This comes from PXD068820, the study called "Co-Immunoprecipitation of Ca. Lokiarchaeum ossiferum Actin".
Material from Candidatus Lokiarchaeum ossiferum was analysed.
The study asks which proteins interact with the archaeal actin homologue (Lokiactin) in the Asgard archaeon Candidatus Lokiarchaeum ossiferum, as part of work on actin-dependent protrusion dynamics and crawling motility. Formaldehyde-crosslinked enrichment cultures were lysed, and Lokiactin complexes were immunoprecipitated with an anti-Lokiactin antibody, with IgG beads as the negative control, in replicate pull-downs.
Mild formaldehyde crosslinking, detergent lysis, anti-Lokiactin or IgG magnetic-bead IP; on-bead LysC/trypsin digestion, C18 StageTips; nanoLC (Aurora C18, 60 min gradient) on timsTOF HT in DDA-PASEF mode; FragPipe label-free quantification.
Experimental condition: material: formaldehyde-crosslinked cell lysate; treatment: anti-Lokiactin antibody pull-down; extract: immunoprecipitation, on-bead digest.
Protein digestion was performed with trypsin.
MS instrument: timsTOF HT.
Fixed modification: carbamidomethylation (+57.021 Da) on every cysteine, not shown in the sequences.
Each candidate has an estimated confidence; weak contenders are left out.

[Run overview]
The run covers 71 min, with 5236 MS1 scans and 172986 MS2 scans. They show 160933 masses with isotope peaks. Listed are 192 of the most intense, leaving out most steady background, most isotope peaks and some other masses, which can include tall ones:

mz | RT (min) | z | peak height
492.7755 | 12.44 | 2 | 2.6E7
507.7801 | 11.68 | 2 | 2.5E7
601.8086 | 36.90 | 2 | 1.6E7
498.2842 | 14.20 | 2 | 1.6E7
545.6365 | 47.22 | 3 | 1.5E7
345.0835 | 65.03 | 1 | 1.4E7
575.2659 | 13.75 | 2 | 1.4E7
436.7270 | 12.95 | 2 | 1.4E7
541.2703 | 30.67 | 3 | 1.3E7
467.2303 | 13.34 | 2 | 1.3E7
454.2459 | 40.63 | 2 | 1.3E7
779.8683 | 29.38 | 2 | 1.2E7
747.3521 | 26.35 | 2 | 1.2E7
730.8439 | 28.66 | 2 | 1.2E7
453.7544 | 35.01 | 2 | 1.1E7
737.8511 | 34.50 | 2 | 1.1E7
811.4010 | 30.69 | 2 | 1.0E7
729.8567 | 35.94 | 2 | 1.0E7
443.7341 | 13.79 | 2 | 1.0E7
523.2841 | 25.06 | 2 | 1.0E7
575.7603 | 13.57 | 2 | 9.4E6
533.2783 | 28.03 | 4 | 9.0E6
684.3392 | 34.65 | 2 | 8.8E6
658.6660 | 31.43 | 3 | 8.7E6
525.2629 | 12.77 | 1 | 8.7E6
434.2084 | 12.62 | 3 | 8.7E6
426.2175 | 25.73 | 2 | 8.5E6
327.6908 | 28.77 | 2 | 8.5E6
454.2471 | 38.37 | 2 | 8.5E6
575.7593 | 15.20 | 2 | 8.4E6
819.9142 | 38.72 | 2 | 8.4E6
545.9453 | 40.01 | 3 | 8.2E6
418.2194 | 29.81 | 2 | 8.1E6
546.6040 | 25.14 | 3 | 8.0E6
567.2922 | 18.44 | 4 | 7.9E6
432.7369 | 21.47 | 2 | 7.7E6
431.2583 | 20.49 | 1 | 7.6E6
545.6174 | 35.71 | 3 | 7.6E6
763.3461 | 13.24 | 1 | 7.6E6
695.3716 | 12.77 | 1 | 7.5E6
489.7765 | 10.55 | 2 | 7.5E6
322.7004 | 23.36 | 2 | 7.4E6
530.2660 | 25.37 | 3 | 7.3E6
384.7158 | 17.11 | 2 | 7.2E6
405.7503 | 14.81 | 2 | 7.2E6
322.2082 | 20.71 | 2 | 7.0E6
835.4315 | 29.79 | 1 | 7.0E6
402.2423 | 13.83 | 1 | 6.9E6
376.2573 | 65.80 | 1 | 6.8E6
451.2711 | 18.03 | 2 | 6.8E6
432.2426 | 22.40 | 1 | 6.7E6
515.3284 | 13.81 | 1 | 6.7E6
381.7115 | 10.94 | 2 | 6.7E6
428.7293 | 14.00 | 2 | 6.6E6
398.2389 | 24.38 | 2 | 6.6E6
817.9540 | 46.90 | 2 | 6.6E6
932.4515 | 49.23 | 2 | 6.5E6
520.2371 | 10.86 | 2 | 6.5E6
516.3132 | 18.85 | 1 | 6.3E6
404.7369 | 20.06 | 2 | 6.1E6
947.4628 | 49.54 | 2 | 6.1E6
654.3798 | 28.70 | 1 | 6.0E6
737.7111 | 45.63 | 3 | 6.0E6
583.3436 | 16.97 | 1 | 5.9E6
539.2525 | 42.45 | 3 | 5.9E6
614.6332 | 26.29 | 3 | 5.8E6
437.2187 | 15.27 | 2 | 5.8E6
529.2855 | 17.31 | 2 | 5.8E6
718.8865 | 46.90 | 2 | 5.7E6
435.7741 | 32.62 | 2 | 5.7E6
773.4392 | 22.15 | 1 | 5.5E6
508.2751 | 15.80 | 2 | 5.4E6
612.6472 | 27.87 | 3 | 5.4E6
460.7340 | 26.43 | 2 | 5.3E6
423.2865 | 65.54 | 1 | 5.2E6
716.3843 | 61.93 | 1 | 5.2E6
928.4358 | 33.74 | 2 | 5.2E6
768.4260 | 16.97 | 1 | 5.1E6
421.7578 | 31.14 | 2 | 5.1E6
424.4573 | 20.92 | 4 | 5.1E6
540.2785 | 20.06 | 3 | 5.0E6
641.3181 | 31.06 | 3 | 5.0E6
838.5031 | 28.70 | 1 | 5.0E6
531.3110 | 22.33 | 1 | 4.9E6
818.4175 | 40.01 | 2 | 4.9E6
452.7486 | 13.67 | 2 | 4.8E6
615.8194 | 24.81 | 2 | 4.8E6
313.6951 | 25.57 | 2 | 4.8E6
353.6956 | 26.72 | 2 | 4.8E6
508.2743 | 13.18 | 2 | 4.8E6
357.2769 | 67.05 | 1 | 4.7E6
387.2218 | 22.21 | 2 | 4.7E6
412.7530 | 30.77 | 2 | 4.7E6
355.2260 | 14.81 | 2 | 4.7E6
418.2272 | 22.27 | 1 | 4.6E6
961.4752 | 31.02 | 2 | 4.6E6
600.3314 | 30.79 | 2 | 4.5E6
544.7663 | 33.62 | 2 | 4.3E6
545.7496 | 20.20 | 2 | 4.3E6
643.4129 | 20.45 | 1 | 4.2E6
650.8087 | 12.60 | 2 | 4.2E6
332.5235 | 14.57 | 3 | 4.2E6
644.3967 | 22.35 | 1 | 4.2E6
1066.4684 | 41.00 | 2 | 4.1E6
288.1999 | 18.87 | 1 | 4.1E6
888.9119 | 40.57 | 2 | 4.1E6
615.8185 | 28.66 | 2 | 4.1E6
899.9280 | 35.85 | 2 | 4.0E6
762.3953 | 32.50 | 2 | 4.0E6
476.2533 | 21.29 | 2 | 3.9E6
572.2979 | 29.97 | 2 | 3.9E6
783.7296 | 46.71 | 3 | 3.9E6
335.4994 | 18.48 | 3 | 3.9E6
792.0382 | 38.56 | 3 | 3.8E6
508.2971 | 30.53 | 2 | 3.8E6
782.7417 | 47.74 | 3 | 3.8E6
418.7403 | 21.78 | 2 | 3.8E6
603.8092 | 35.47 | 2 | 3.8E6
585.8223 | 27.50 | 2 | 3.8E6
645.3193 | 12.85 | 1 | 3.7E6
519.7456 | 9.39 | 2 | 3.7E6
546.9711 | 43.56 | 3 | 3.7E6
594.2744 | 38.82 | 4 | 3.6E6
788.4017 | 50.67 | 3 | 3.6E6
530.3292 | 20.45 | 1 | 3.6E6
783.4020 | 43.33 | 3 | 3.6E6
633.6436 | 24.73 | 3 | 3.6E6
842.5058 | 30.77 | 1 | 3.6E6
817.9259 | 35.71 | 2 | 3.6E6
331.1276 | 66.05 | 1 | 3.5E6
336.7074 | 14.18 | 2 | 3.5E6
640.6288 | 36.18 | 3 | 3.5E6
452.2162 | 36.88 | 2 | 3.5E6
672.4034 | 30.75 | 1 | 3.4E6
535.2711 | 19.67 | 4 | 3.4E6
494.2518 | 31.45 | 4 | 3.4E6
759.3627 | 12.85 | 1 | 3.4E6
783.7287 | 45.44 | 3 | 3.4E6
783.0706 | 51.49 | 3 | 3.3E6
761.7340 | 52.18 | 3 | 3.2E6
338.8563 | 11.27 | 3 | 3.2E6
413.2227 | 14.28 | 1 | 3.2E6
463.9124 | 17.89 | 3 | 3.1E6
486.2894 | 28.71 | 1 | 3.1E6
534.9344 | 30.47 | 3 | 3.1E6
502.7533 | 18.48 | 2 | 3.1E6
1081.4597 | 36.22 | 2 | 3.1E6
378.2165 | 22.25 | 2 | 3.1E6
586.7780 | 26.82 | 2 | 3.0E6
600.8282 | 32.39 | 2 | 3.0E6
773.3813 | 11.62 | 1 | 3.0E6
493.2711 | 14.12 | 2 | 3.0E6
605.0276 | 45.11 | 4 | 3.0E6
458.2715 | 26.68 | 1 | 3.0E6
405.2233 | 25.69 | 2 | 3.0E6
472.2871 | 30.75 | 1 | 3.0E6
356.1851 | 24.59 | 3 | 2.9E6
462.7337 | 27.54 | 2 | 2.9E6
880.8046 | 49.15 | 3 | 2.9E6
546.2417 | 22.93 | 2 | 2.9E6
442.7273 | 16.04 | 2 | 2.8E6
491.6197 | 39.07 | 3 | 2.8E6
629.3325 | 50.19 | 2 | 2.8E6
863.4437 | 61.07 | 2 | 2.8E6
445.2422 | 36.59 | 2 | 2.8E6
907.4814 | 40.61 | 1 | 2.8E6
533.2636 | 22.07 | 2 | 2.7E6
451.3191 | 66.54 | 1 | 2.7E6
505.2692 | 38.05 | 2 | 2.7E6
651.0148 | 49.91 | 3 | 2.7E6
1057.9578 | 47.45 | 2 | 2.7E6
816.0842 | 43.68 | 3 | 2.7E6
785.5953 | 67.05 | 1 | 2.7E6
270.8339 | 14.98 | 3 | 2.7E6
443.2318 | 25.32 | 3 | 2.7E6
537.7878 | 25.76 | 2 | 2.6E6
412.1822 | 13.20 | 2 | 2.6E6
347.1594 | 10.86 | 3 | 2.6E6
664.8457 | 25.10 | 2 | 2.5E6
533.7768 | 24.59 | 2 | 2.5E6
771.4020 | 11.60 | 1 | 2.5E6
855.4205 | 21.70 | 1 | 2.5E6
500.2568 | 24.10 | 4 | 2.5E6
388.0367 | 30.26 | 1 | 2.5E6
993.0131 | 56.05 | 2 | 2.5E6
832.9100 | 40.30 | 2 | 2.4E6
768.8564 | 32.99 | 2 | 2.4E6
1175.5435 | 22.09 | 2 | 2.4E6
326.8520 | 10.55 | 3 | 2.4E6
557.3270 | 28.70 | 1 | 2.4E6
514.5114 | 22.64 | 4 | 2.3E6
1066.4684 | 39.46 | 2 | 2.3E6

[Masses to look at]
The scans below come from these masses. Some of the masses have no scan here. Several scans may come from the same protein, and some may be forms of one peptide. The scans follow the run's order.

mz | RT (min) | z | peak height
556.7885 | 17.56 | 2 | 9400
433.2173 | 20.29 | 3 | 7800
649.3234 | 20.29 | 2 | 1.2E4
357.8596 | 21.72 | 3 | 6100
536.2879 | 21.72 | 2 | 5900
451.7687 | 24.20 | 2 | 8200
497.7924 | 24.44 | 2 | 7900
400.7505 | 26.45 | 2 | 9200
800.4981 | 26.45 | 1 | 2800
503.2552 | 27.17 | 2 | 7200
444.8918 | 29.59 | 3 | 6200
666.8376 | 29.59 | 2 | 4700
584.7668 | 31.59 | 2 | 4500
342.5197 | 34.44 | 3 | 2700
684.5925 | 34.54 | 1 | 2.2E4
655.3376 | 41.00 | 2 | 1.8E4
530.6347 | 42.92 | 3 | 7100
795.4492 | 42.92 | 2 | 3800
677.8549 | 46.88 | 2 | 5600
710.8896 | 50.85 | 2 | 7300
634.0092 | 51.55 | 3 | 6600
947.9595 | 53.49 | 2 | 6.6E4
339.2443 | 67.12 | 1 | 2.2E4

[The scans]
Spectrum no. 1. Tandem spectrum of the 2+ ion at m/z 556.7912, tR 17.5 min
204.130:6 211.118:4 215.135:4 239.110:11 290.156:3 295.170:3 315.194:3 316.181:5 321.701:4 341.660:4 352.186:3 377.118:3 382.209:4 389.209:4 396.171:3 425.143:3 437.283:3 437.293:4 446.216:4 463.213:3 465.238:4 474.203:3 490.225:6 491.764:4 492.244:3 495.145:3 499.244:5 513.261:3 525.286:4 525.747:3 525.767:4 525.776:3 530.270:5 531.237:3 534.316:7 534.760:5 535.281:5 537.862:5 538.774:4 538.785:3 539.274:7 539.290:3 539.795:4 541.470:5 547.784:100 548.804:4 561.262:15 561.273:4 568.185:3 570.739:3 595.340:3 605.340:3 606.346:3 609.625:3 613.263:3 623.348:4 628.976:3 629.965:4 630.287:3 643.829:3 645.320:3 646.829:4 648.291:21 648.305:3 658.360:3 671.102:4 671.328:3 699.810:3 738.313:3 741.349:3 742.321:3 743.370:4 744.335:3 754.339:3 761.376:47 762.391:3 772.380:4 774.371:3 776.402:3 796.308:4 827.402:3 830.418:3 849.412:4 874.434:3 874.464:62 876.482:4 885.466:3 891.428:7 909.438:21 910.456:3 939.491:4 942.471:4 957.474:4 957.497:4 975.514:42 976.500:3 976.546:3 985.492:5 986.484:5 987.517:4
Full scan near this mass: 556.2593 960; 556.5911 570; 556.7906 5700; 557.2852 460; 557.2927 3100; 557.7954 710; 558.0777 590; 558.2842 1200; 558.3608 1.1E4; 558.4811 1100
Fragment matches: 490.225 [y5], 561.262 [y6], 648.291 [y7], 761.376 [y8], 874.464 [y9], 975.514 [y10], 239.110 [b2], 623.348 [b6], 909.438 [b9], 630.287 [y7-18], 743.370 [y8-18], 957.497 [y10-18], 605.340 [b6-18], 776.402 [b8-18], 891.428 [b9-18], 446.216 [b9-18^2], 211.118 [a2], 547.784 [parent-18^2]
Top candidate: HTIISANGDGK
Reliability: very high, 99%
Competing matches: n/a
Source protein: Ferredoxin--NADP reductase (NEF87_004805, A0ABY6HYA4)

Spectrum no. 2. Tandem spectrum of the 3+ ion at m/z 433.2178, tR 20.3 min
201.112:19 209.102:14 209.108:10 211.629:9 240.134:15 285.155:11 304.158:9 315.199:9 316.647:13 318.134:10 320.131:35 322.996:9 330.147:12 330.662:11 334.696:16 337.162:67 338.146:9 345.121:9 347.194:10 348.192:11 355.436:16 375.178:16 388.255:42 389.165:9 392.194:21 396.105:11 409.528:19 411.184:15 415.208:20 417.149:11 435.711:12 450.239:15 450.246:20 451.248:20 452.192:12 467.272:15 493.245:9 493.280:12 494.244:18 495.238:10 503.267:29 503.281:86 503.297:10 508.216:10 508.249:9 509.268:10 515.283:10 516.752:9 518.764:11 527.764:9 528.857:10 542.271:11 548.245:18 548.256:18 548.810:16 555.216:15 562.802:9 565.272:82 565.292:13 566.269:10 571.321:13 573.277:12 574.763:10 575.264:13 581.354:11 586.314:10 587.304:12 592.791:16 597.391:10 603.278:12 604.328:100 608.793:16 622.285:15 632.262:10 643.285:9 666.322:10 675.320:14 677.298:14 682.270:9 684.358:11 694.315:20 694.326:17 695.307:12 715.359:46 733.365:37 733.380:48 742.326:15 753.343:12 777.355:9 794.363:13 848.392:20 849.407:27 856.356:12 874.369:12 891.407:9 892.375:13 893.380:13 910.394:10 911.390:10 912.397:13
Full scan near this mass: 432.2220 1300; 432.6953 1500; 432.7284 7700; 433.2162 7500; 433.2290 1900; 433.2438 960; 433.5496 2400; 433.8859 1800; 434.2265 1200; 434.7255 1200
Fragment matches: 388.255 [y3], 503.281 [y4], 604.328 [y5], 733.365 [y6], 848.392 [y7], 209.102 [b2], 337.162 [b3], 450.246 [b4], 565.272 [b5], 694.315 [b6], 910.394 [b8], 586.314 [y5-18], 587.304 [y5-17], 715.359 [y6-18], 320.131 [b3-17], 548.245 [b5-17], 777.355 [b7-18], 892.375 [b8-18], 666.322 [a6], 893.380 [b8-18 13C], 911.390 [b8 13C]
Top candidate: AHQIDETDIQK
Reliability: very high, 99%
Competing matches: n/a
Source protein: Uncharacterized protein (NEF87_002893, A0ABY6HTD0)

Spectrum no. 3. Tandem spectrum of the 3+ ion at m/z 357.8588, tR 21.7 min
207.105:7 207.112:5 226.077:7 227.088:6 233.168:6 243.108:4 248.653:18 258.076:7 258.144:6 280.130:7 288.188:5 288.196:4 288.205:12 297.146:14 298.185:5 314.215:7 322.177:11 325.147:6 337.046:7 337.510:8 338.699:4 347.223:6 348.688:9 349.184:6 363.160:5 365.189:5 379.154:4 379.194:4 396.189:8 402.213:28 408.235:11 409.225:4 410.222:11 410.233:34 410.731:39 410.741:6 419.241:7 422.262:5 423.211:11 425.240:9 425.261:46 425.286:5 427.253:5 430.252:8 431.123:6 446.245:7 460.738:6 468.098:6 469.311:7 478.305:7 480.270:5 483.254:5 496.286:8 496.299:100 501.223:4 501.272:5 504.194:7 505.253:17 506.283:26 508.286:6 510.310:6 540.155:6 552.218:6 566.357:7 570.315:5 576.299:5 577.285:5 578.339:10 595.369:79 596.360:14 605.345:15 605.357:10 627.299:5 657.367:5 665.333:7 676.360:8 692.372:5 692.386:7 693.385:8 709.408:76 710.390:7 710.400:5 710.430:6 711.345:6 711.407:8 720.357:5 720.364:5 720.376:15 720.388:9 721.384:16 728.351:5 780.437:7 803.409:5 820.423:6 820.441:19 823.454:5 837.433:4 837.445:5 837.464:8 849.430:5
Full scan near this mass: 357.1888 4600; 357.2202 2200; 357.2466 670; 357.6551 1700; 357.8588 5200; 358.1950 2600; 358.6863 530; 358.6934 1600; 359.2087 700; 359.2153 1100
Fragment matches: 288.205 [y2], 425.261 [y3], 496.299 [y4], 248.653 [y4^2], 595.369 [y5], 298.185 [y5^2], 709.408 [y6], 837.464 [y7], 419.241 [y7^2], 363.160 [b3], 408.235 [y3-17], 578.339 [y5-17], 692.386 [y6-17], 820.441 [y7-17], 410.731 [y7-17^2], 207.112 [a2], 243.108 [internal QN]
Top candidate: AYQNVAHIR
Reliability: very high, 99%
Competing matches: n/a
Source protein: Uncharacterized protein (NEF87_002893, A0ABY6HTD0)

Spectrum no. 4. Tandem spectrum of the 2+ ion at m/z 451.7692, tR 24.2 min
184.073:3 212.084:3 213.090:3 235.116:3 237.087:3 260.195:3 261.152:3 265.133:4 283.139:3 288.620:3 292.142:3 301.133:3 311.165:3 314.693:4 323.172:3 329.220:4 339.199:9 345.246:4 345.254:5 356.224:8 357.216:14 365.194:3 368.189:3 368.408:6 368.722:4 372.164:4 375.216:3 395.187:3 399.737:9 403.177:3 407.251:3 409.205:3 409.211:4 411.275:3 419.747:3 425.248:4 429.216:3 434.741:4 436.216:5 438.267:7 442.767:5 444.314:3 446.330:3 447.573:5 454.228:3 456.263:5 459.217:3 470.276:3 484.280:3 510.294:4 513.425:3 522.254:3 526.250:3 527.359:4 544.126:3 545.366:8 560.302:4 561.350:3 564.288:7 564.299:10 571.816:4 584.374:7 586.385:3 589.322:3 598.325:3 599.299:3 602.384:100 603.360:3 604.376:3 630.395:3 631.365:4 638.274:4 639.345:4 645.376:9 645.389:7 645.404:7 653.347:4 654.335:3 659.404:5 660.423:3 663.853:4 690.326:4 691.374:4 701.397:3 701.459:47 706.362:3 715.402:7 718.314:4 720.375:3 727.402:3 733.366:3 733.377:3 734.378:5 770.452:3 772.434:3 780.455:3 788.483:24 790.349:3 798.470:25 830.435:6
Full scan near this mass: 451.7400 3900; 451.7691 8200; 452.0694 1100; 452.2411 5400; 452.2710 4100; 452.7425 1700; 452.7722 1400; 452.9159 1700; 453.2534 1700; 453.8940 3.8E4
Fragment matches: 345.246 [y3], 444.314 [y4], 545.366 [y5], 602.384 [y6], 701.459 [y7], 788.483 [y8], 459.217 [b5], 527.359 [y5-18], 584.374 [y6-18], 184.073 [b2-18], 283.139 [b3-18], 639.345 [b7-18], 442.767 [parent-18^2]
Top candidate: NSVGTVVVK
Reliability: very high, 99%
Competing matches: n/a
Source protein: Uncharacterized protein (NEF87_002893, A0ABY6HTD0)

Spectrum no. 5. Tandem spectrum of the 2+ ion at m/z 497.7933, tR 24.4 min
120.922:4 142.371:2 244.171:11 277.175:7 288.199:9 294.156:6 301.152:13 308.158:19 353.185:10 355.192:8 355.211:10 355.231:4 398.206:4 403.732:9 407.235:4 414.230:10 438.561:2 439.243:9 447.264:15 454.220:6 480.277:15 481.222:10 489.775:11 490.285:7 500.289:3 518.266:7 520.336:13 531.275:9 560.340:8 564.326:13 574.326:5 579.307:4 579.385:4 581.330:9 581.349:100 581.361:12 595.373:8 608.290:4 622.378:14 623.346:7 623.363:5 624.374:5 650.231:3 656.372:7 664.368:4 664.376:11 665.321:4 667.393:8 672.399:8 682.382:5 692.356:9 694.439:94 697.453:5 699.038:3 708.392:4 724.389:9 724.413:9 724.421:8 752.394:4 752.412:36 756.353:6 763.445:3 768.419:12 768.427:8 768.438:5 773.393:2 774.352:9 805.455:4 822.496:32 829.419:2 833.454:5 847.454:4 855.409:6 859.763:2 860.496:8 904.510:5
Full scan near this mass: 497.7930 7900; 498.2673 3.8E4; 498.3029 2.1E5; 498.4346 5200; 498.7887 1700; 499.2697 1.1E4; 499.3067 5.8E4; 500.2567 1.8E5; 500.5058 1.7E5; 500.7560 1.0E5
Fragment matches: 288.199 [y2], 581.349 [y5], 694.439 [y6], 822.496 [y7], 447.264 [y8^2], 301.152 [b3], 414.230 [b4], 564.326 [y5-17], 805.455 [y7-17], 294.156 [internal GHV]
Top candidate: TAQIGHVLR
Reliability: very high, 98%
Competing matches: n/a
Source protein: Uncharacterized protein (NEF87_002893, A0ABY6HTD0)

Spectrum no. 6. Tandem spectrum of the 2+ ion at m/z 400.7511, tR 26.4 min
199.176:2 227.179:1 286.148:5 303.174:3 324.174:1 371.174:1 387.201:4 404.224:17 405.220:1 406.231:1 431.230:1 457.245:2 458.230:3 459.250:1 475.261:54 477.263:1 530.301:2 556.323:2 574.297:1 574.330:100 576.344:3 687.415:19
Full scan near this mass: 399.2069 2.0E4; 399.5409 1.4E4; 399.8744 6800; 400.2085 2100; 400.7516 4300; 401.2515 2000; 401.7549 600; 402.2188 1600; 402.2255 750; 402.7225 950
Fragment matches: 303.174 [y3], 404.224 [y4], 475.261 [y5], 574.330 [y6], 687.415 [y7], 286.148 [y3-17], 387.201 [y4-17], 458.230 [y5-17], 556.323 [y6-18]
Top candidate: LLVATGAR
Reliability: very high, 99%
Competing matches: n/a
Source protein: Ferredoxin--NADP reductase (NEF87_004805, A0ABY6HYA4)

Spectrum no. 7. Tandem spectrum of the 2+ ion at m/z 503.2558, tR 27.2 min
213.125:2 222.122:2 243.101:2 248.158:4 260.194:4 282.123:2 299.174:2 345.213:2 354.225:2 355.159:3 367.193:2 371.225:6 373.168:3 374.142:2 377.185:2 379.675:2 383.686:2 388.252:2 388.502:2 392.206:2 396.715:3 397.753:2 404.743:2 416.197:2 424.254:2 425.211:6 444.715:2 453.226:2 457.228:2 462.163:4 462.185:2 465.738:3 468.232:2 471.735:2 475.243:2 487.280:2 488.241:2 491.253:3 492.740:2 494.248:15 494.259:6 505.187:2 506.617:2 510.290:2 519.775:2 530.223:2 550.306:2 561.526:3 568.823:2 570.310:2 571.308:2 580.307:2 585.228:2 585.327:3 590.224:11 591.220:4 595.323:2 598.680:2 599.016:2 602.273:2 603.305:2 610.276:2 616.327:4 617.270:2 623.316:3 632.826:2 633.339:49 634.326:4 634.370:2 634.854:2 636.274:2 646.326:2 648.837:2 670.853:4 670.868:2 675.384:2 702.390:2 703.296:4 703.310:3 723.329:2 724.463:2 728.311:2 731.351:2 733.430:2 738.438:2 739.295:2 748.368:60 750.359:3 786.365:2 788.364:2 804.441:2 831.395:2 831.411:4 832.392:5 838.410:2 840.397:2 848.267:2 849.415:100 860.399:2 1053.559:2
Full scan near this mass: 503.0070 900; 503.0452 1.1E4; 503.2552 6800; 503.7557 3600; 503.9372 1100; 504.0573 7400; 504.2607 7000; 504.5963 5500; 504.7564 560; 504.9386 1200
Fragment matches: 260.194 [y2], 388.252 [y3], 633.339 [y5], 748.368 [y6], 849.415 [y7], 425.211 [y7^2], 373.168 [b4], 371.225 [y3-17], 831.395 [y7-18], 832.392 [y7-17], 465.738 [y8-18^2], 355.159 [b4-18], 728.311 [b7-18], 494.248 [parent-18^2], 462.163 [internal TDMN]
Top candidate: GVTDMNQLK
Reliability: high, 95%
Competing matches: n/a
Source protein: Ferredoxin--NADP reductase (NEF87_004805, A0ABY6HYA4)

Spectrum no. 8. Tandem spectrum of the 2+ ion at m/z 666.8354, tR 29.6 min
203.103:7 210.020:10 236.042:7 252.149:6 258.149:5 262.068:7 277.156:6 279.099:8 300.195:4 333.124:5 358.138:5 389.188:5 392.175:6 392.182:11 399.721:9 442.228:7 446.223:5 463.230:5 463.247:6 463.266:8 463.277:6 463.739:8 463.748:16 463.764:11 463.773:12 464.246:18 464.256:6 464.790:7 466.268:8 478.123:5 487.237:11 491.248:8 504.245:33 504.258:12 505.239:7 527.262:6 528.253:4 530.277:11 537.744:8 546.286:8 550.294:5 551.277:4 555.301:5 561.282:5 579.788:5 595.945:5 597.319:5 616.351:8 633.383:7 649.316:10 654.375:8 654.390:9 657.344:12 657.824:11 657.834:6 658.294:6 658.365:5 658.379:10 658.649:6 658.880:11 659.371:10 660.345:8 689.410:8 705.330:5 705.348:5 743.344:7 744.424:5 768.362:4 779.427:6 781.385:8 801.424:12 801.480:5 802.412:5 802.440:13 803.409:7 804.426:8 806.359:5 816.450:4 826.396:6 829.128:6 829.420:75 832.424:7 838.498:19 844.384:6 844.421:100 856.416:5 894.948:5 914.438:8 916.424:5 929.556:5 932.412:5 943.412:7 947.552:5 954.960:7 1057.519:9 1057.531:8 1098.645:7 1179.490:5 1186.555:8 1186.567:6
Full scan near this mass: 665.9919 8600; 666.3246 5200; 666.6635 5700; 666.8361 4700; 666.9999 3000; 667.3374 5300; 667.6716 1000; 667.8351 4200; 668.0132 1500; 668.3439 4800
Fragment matches: 504.245 [y4], 803.409 [y7], 530.277 [b4], 829.420 [b7], 463.739 [b8^2], 1057.519 [b9], 1186.555 [b10], 258.149 [y2-18], 389.188 [y3-18], 914.438 [y8-18], 801.424 [a7], 657.834 [parent-18^2]
Top candidate: LMREEGIPMEK
Reliability: high, 95%
Competing matches: n/a
Source protein: Ferredoxin--NADP reductase (NEF87_004805, A0ABY6HYA4)

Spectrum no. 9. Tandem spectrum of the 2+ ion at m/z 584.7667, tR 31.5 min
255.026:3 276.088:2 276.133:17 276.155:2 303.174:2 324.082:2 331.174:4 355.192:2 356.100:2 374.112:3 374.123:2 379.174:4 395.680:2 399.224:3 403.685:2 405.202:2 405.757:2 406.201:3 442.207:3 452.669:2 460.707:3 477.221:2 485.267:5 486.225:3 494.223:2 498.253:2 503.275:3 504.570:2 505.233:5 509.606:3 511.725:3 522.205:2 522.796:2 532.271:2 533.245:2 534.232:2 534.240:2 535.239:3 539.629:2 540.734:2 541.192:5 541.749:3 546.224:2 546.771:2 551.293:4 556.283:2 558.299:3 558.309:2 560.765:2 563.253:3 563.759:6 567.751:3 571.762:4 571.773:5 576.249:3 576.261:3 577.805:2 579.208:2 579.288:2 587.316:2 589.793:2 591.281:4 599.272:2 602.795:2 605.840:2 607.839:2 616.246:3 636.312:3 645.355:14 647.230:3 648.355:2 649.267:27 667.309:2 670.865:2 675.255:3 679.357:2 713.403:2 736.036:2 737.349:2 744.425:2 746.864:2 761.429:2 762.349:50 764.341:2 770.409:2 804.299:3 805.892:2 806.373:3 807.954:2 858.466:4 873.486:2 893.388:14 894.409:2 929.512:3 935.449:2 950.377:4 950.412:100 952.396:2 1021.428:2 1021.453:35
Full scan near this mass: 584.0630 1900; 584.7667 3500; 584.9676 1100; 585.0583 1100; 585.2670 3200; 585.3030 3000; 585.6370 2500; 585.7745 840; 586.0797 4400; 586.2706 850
Fragment matches: 276.155 [y2], 405.202 [y3], 534.240 [y4], 649.267 [y5], 762.349 [y6], 950.412 [y8], 1021.453 [y9], 276.133 [b3], 764.341 [b7], 893.388 [b8], 576.249 [parent-17^2]
Top candidate: FAGMIDEEEK
Reliability: very high, 99%
Competing matches: n/a
Source protein: Ferredoxin--NADP reductase (NEF87_004805, A0ABY6HYA4)

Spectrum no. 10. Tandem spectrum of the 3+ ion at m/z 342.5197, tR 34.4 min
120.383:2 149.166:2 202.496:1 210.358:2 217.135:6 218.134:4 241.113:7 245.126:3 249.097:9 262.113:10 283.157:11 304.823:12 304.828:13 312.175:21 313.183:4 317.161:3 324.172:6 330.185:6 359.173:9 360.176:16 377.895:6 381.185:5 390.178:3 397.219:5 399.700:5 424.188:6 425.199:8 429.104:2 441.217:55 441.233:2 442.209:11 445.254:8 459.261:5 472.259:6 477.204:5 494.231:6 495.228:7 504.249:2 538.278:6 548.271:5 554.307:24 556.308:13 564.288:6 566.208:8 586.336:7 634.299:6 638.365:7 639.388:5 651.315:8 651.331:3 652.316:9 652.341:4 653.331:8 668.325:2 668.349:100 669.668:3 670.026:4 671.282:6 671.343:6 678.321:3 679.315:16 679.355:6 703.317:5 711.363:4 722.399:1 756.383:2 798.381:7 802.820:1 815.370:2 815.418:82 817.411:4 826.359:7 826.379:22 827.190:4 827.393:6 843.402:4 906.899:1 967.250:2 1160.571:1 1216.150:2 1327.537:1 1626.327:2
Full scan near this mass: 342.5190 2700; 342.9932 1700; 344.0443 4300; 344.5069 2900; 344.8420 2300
Fragment matches: 312.175 [y2], 441.217 [y3], 554.307 [y4], 668.349 [y5], 815.418 [y6], 304.828 [y7^3], 472.259 [b4], 424.188 [y3-17], 651.315 [y5-17], 798.381 [y6-17], 399.700 [y6-17^2], 359.173 [internal PFN], 504.249 [internal FNIE]
Top candidate: LPFNIEHR
Reliability: very high, 98%
Competing matches: n/a
Source protein: Uncharacterized protein (NEF87_002893, A0ABY6HTD0)

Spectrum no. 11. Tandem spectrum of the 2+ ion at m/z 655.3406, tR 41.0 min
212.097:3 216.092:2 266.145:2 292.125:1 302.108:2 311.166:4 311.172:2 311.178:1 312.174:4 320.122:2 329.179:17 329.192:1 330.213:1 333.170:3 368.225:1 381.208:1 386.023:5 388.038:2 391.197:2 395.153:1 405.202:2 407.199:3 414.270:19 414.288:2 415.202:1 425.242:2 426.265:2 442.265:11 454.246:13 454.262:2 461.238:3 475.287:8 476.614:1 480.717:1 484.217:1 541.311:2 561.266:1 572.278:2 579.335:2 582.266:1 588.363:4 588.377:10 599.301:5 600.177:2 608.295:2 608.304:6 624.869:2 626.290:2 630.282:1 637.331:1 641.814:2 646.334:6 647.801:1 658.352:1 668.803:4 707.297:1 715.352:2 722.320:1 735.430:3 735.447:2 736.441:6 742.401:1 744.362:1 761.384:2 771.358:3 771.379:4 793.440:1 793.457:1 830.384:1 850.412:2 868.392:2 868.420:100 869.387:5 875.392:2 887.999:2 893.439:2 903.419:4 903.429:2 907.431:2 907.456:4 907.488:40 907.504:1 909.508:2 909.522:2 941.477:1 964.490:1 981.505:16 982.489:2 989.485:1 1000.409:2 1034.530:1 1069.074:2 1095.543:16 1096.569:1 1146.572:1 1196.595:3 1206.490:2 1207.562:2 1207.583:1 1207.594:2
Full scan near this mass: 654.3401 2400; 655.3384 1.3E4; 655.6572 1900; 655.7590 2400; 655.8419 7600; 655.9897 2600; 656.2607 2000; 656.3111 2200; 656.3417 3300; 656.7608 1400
Fragment matches: 461.238 [y4], 608.304 [y5], 771.358 [y6], 868.420 [y7], 981.505 [y8], 1095.543 [y9], 1196.595 [y10], 329.179 [b3], 442.265 [b4], 1034.530 [b9], 850.412 [y7-18], 964.490 [y8-17], 311.172 [b3-18], 425.242 [b4-17], 414.270 [a4], 646.334 [parent-18^2]
Top candidate: ITNIPYFQGEK
Reliability: very high, 99%
Competing matches: n/a
Source protein: Ferredoxin--NADP reductase (NEF87_004805, A0ABY6HYA4)

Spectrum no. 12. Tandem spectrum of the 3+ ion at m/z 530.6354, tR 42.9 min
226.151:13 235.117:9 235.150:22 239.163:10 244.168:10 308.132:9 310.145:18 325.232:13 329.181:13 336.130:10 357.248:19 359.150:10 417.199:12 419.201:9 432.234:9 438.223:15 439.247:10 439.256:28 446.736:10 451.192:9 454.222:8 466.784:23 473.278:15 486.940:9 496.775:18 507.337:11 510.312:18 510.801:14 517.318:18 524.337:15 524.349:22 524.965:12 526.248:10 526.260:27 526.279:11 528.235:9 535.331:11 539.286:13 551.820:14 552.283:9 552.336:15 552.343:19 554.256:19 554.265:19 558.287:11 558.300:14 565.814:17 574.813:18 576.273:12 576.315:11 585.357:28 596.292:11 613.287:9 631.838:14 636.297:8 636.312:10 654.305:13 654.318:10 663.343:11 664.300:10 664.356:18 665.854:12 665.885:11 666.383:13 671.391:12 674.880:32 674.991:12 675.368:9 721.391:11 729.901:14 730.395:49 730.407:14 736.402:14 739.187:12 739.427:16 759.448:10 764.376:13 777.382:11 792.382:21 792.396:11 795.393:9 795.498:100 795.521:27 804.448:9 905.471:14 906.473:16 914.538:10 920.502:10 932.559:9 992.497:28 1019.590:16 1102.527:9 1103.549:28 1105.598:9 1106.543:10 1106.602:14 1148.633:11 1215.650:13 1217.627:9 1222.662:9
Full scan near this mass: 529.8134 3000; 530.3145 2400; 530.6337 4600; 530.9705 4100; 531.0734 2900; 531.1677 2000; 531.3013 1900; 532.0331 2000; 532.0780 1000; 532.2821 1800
Fragment matches: 244.168 [y2], 357.248 [y3], 585.357 [y5], 795.498 [y7], 932.559 [y8], 466.784 [y8^2], 1019.590 [y9], 1148.633 [y10], 574.813 [y10^2], 674.880 [y12^2], 329.181 [b3], 795.393 [b7], 446.736 [b8^2], 914.538 [y8-18], 565.814 [y10-18^2], 665.885 [y12-18^2], 729.901 [y13-18^2], 730.395 [y13-17^2], 777.382 [b7-18], 438.223 [b8-17^2], 1215.650 [b11-18], 524.965 [parent-17^3], 417.199 [internal SIES], 439.256 [internal PILD], 451.192 [internal ESHP], 552.343 [internal PILDI], 666.383 [y12-18^2 13C], 730.407 [y13-18^2 13C]
Top candidate: LQSIESHPILDIPK
Reliability: very high, 99%
Competing matches: n/a
Source protein: Ferredoxin--NADP reductase (NEF87_004805, A0ABY6HYA4)

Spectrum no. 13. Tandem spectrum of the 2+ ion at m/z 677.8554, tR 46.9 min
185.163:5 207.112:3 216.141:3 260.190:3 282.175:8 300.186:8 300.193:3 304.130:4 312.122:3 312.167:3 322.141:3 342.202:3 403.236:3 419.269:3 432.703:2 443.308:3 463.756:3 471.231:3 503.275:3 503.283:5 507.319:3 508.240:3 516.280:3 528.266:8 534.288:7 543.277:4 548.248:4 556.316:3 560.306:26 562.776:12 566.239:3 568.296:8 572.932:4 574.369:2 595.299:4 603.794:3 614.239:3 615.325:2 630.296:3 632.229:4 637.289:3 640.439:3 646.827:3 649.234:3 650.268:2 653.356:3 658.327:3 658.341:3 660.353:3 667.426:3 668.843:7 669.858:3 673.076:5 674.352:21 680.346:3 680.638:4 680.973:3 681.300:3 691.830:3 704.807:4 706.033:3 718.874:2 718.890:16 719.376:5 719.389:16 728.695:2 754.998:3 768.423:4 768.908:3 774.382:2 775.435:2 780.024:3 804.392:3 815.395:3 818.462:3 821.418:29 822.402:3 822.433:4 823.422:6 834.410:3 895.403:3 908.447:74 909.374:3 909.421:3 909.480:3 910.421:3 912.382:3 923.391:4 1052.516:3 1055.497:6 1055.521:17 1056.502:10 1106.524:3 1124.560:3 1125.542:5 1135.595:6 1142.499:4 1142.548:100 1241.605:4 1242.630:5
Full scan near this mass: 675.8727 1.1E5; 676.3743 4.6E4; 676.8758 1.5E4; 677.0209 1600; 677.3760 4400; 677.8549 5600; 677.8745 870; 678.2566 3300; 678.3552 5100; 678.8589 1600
Fragment matches: 503.283 [y4], 560.306 [y5], 674.352 [y6], 821.418 [y7], 908.447 [y8], 1055.521 [y9], 528.266 [y9^2], 1142.548 [y10], 1241.605 [y11], 300.193 [b3], 534.288 [b5], 543.277 [y5-17], 804.392 [y7-17], 1124.560 [y10-18], 1125.542 [y10-17], 562.776 [y10-18^2], 516.280 [b5-18], 834.410 [b8-18], 185.163 [a2], 668.843 [parent-18^2], 304.130 [internal SFS-18], 322.141 [internal SFS]
Top candidate: LVSFSFNGNEIK
Reliability: very high, 99%
Competing matches: n/a
Source protein: Ferredoxin--NADP reductase (NEF87_004805, A0ABY6HYA4)

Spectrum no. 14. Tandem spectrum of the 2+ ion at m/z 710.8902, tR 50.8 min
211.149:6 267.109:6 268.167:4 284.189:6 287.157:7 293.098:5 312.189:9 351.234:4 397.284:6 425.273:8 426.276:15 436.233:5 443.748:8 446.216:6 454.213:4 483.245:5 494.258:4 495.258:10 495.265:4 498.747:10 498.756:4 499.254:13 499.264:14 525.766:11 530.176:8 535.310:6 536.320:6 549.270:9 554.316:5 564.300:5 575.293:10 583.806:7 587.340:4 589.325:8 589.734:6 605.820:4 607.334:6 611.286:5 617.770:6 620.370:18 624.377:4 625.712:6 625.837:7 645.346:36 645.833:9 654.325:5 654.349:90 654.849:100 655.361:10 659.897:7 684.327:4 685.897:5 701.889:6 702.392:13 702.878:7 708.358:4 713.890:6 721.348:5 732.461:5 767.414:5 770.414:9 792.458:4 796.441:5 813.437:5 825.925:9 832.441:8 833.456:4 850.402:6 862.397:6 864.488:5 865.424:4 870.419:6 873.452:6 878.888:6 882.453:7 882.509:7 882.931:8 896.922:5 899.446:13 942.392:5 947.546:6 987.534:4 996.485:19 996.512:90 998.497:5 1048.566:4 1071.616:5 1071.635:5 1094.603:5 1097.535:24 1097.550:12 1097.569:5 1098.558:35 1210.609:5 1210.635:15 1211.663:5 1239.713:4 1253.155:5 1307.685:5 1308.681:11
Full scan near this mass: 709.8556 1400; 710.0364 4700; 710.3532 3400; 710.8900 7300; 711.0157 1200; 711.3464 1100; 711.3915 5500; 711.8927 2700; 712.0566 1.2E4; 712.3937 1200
Fragment matches: 494.258 [y4], 607.334 [y5], 770.414 [y6], 899.446 [y7], 996.512 [y8], 498.756 [y8^2], 1097.550 [y9], 549.270 [y9^2], 1210.635 [y10], 605.820 [y10^2], 1307.685 [y11], 654.349 [y11^2], 425.273 [b4], 589.325 [y5-18], 645.346 [y11-18^2], 645.833 [y11-17^2], 397.284 [a4], 701.889 [parent-18^2], 312.189 [internal PLT], 495.258 [internal YIAF], 654.849 [y11^2 13C]
Top candidate: IPLTPEYIAFEK
Reliability: very high, 99%
Competing matches: n/a
Source protein: Uncharacterized protein (NEF87_002893, A0ABY6HTD0)

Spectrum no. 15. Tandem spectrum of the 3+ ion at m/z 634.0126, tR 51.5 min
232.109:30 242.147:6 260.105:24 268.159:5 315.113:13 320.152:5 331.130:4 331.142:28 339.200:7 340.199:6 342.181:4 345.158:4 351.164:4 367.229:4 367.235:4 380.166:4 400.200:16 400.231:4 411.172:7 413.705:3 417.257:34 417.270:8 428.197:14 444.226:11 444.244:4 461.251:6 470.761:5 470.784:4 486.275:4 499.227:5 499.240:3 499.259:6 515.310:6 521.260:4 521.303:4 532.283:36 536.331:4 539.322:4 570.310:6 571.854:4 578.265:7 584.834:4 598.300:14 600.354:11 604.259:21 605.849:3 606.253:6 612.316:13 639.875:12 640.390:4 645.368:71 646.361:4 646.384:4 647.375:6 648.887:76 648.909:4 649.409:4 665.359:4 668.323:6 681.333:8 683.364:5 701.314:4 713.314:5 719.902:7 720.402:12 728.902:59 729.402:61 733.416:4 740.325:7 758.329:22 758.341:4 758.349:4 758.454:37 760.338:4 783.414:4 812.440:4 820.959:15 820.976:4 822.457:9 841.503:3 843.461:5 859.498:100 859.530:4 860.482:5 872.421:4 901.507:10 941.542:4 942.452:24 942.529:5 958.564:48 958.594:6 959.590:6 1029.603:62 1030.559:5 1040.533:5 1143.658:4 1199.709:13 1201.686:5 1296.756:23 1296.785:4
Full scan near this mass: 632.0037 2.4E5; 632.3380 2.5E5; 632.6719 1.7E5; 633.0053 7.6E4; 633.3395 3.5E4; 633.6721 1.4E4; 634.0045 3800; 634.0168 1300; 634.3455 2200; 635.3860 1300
Fragment matches: 417.257 [y3], 532.283 [y4], 645.368 [y5], 758.454 [y6], 859.498 [y7], 958.564 [y8], 1029.603 [y9], 515.310 [y9^2], 571.854 [y10^2], 1199.709 [y11], 600.354 [y11^2], 1296.756 [y12], 648.887 [y12^2], 728.902 [y13^2], 820.959 [y15^2], 260.105 [b2], 331.142 [b3], 444.226 [b4], 604.259 [b5], 701.314 [b6], 758.329 [b7], 942.452 [b9], 400.231 [y3-17], 841.503 [y7-18], 941.542 [y8-17], 470.784 [y8-18^2], 639.875 [y12-18^2], 719.902 [y13-18^2], 812.440 [y15-17^2], 740.325 [b7-18], 232.109 [a2], 315.113 [internal CPG], 339.200 [internal PGLA], 345.158 [internal AIC], 428.197 [internal ICPG], 499.259 [internal IDNR], 539.322 [internal PGLAVT], 720.402 [y13-18^2 13C], 729.402 [y13^2 13C]
Top candidate: CVAICPGLAVTLIDNRK
Reliability: very high, 99%
Competing matches: n/a
Source protein: Ferredoxin--NADP reductase (NEF87_004805, A0ABY6HYA4)

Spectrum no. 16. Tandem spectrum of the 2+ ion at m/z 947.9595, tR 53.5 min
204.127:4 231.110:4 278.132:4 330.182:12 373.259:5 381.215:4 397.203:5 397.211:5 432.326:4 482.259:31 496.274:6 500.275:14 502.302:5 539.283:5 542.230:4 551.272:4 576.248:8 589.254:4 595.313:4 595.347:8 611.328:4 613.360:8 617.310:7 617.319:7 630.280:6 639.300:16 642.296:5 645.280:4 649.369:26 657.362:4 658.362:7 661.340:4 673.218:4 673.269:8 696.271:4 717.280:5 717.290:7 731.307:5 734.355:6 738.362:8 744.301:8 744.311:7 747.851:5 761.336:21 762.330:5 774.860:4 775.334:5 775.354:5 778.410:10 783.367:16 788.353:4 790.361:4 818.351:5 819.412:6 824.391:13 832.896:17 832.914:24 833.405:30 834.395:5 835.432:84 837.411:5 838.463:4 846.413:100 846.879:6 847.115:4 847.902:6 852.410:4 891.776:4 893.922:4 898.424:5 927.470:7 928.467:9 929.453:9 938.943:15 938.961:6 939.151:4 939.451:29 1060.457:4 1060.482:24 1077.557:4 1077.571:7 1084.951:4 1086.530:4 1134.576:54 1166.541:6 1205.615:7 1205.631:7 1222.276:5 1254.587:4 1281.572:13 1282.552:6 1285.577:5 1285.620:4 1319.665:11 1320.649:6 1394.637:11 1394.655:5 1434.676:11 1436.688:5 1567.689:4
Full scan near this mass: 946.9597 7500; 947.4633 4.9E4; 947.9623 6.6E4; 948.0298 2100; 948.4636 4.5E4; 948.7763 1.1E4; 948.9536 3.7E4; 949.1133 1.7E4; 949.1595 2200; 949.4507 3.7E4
Fragment matches: 373.259 [y3], 502.302 [y4], 649.369 [y5], 778.410 [y6], 835.432 [y7], 1077.557 [y9], 539.283 [y9^2], 1134.576 [y10], 1205.615 [y11], 1319.665 [y12], 1434.676 [y13], 783.367 [y14^2], 832.896 [y15^2], 898.424 [y16^2], 330.182 [b3], 576.248 [b5], 761.336 [b7], 818.351 [b8], 1060.482 [b10], 774.860 [y14-17^2], 824.391 [y15-17^2], 673.269 [b6-17], 744.301 [b7-17], 790.361 [a8], 938.943 [parent-18^2], 939.451 [parent-17^2], 833.405 [y15^2 13C]
Top candidate: VMVMDNAGELGEFEVVR
Reliability: very high, 99%
Competing matches: n/a
Source protein: Ferredoxin--NADP reductase (NEF87_004805, A0ABY6HYA4)

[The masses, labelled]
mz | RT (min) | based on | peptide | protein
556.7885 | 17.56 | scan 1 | HTIISANGDGK | Ferredoxin--NADP reductase (A0ABY6HYA4)
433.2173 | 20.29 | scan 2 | AHQIDETDIQK | Uncharacterized protein (A0ABY6HTD0)
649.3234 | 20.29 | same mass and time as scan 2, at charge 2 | AHQIDETDIQK | Uncharacterized protein (A0ABY6HTD0)
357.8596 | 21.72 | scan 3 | AYQNVAHIR | Uncharacterized protein (A0ABY6HTD0)
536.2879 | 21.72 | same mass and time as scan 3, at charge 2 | AYQNVAHIR | Uncharacterized protein (A0ABY6HTD0)
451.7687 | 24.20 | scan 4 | NSVGTVVVK | Uncharacterized protein (A0ABY6HTD0)
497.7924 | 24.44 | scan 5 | TAQIGHVLR | Uncharacterized protein (A0ABY6HTD0)
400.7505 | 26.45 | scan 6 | LLVATGAR | Ferredoxin--NADP reductase (A0ABY6HYA4)
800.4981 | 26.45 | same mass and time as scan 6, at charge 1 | LLVATGAR | Ferredoxin--NADP reductase (A0ABY6HYA4)
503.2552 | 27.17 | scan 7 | GVTDMNQLK | Ferredoxin--NADP reductase (A0ABY6HYA4)
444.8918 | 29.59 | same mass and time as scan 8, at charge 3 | LMREEGIPMEK | Ferredoxin--NADP reductase (A0ABY6HYA4)
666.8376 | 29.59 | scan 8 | LMREEGIPMEK | Ferredoxin--NADP reductase (A0ABY6HYA4)
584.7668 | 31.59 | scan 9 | FAGMIDEEEK | Ferredoxin--NADP reductase (A0ABY6HYA4)
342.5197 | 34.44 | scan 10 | LPFNIEHR | Uncharacterized protein (A0ABY6HTD0)
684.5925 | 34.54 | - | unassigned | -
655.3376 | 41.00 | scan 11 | ITNIPYFQGEK | Ferredoxin--NADP reductase (A0ABY6HYA4)
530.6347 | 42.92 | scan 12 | LQSIESHPILDIPK | Ferredoxin--NADP reductase (A0ABY6HYA4)
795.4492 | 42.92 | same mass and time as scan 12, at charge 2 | LQSIESHPILDIPK | Ferredoxin--NADP reductase (A0ABY6HYA4)
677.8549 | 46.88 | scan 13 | LVSFSFNGNEIK | Ferredoxin--NADP reductase (A0ABY6HYA4)
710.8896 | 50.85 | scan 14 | IPLTPEYIAFEK | Uncharacterized protein (A0ABY6HTD0)
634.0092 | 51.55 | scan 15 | CVAICPGLAVTLIDNRK | Ferredoxin--NADP reductase (A0ABY6HYA4)
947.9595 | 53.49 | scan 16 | VMVMDNAGELGEFEVVR | Ferredoxin--NADP reductase (A0ABY6HYA4)
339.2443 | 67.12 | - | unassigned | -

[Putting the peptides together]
- Scans 1, 6, 7, 8, 9, 11, 12, 13, 15 and 16: 10 peptides of Ferredoxin--NADP reductase (NEF87_004805, A0ABY6HYA4). These scans cover residues 3-16, 19-30, 228-235, 324-334, 482-492, 500-516, 540-556, 627-635, 657-667 and 685-694 of its 694 residues.
- Scans 2, 3, 4, 5, 10 and 14: 6 peptides of Uncharacterized protein (NEF87_002893, A0ABY6HTD0). These scans cover residues 5-12, 81-89, 231-241, 296-313 and 465-476 of its 535 residues.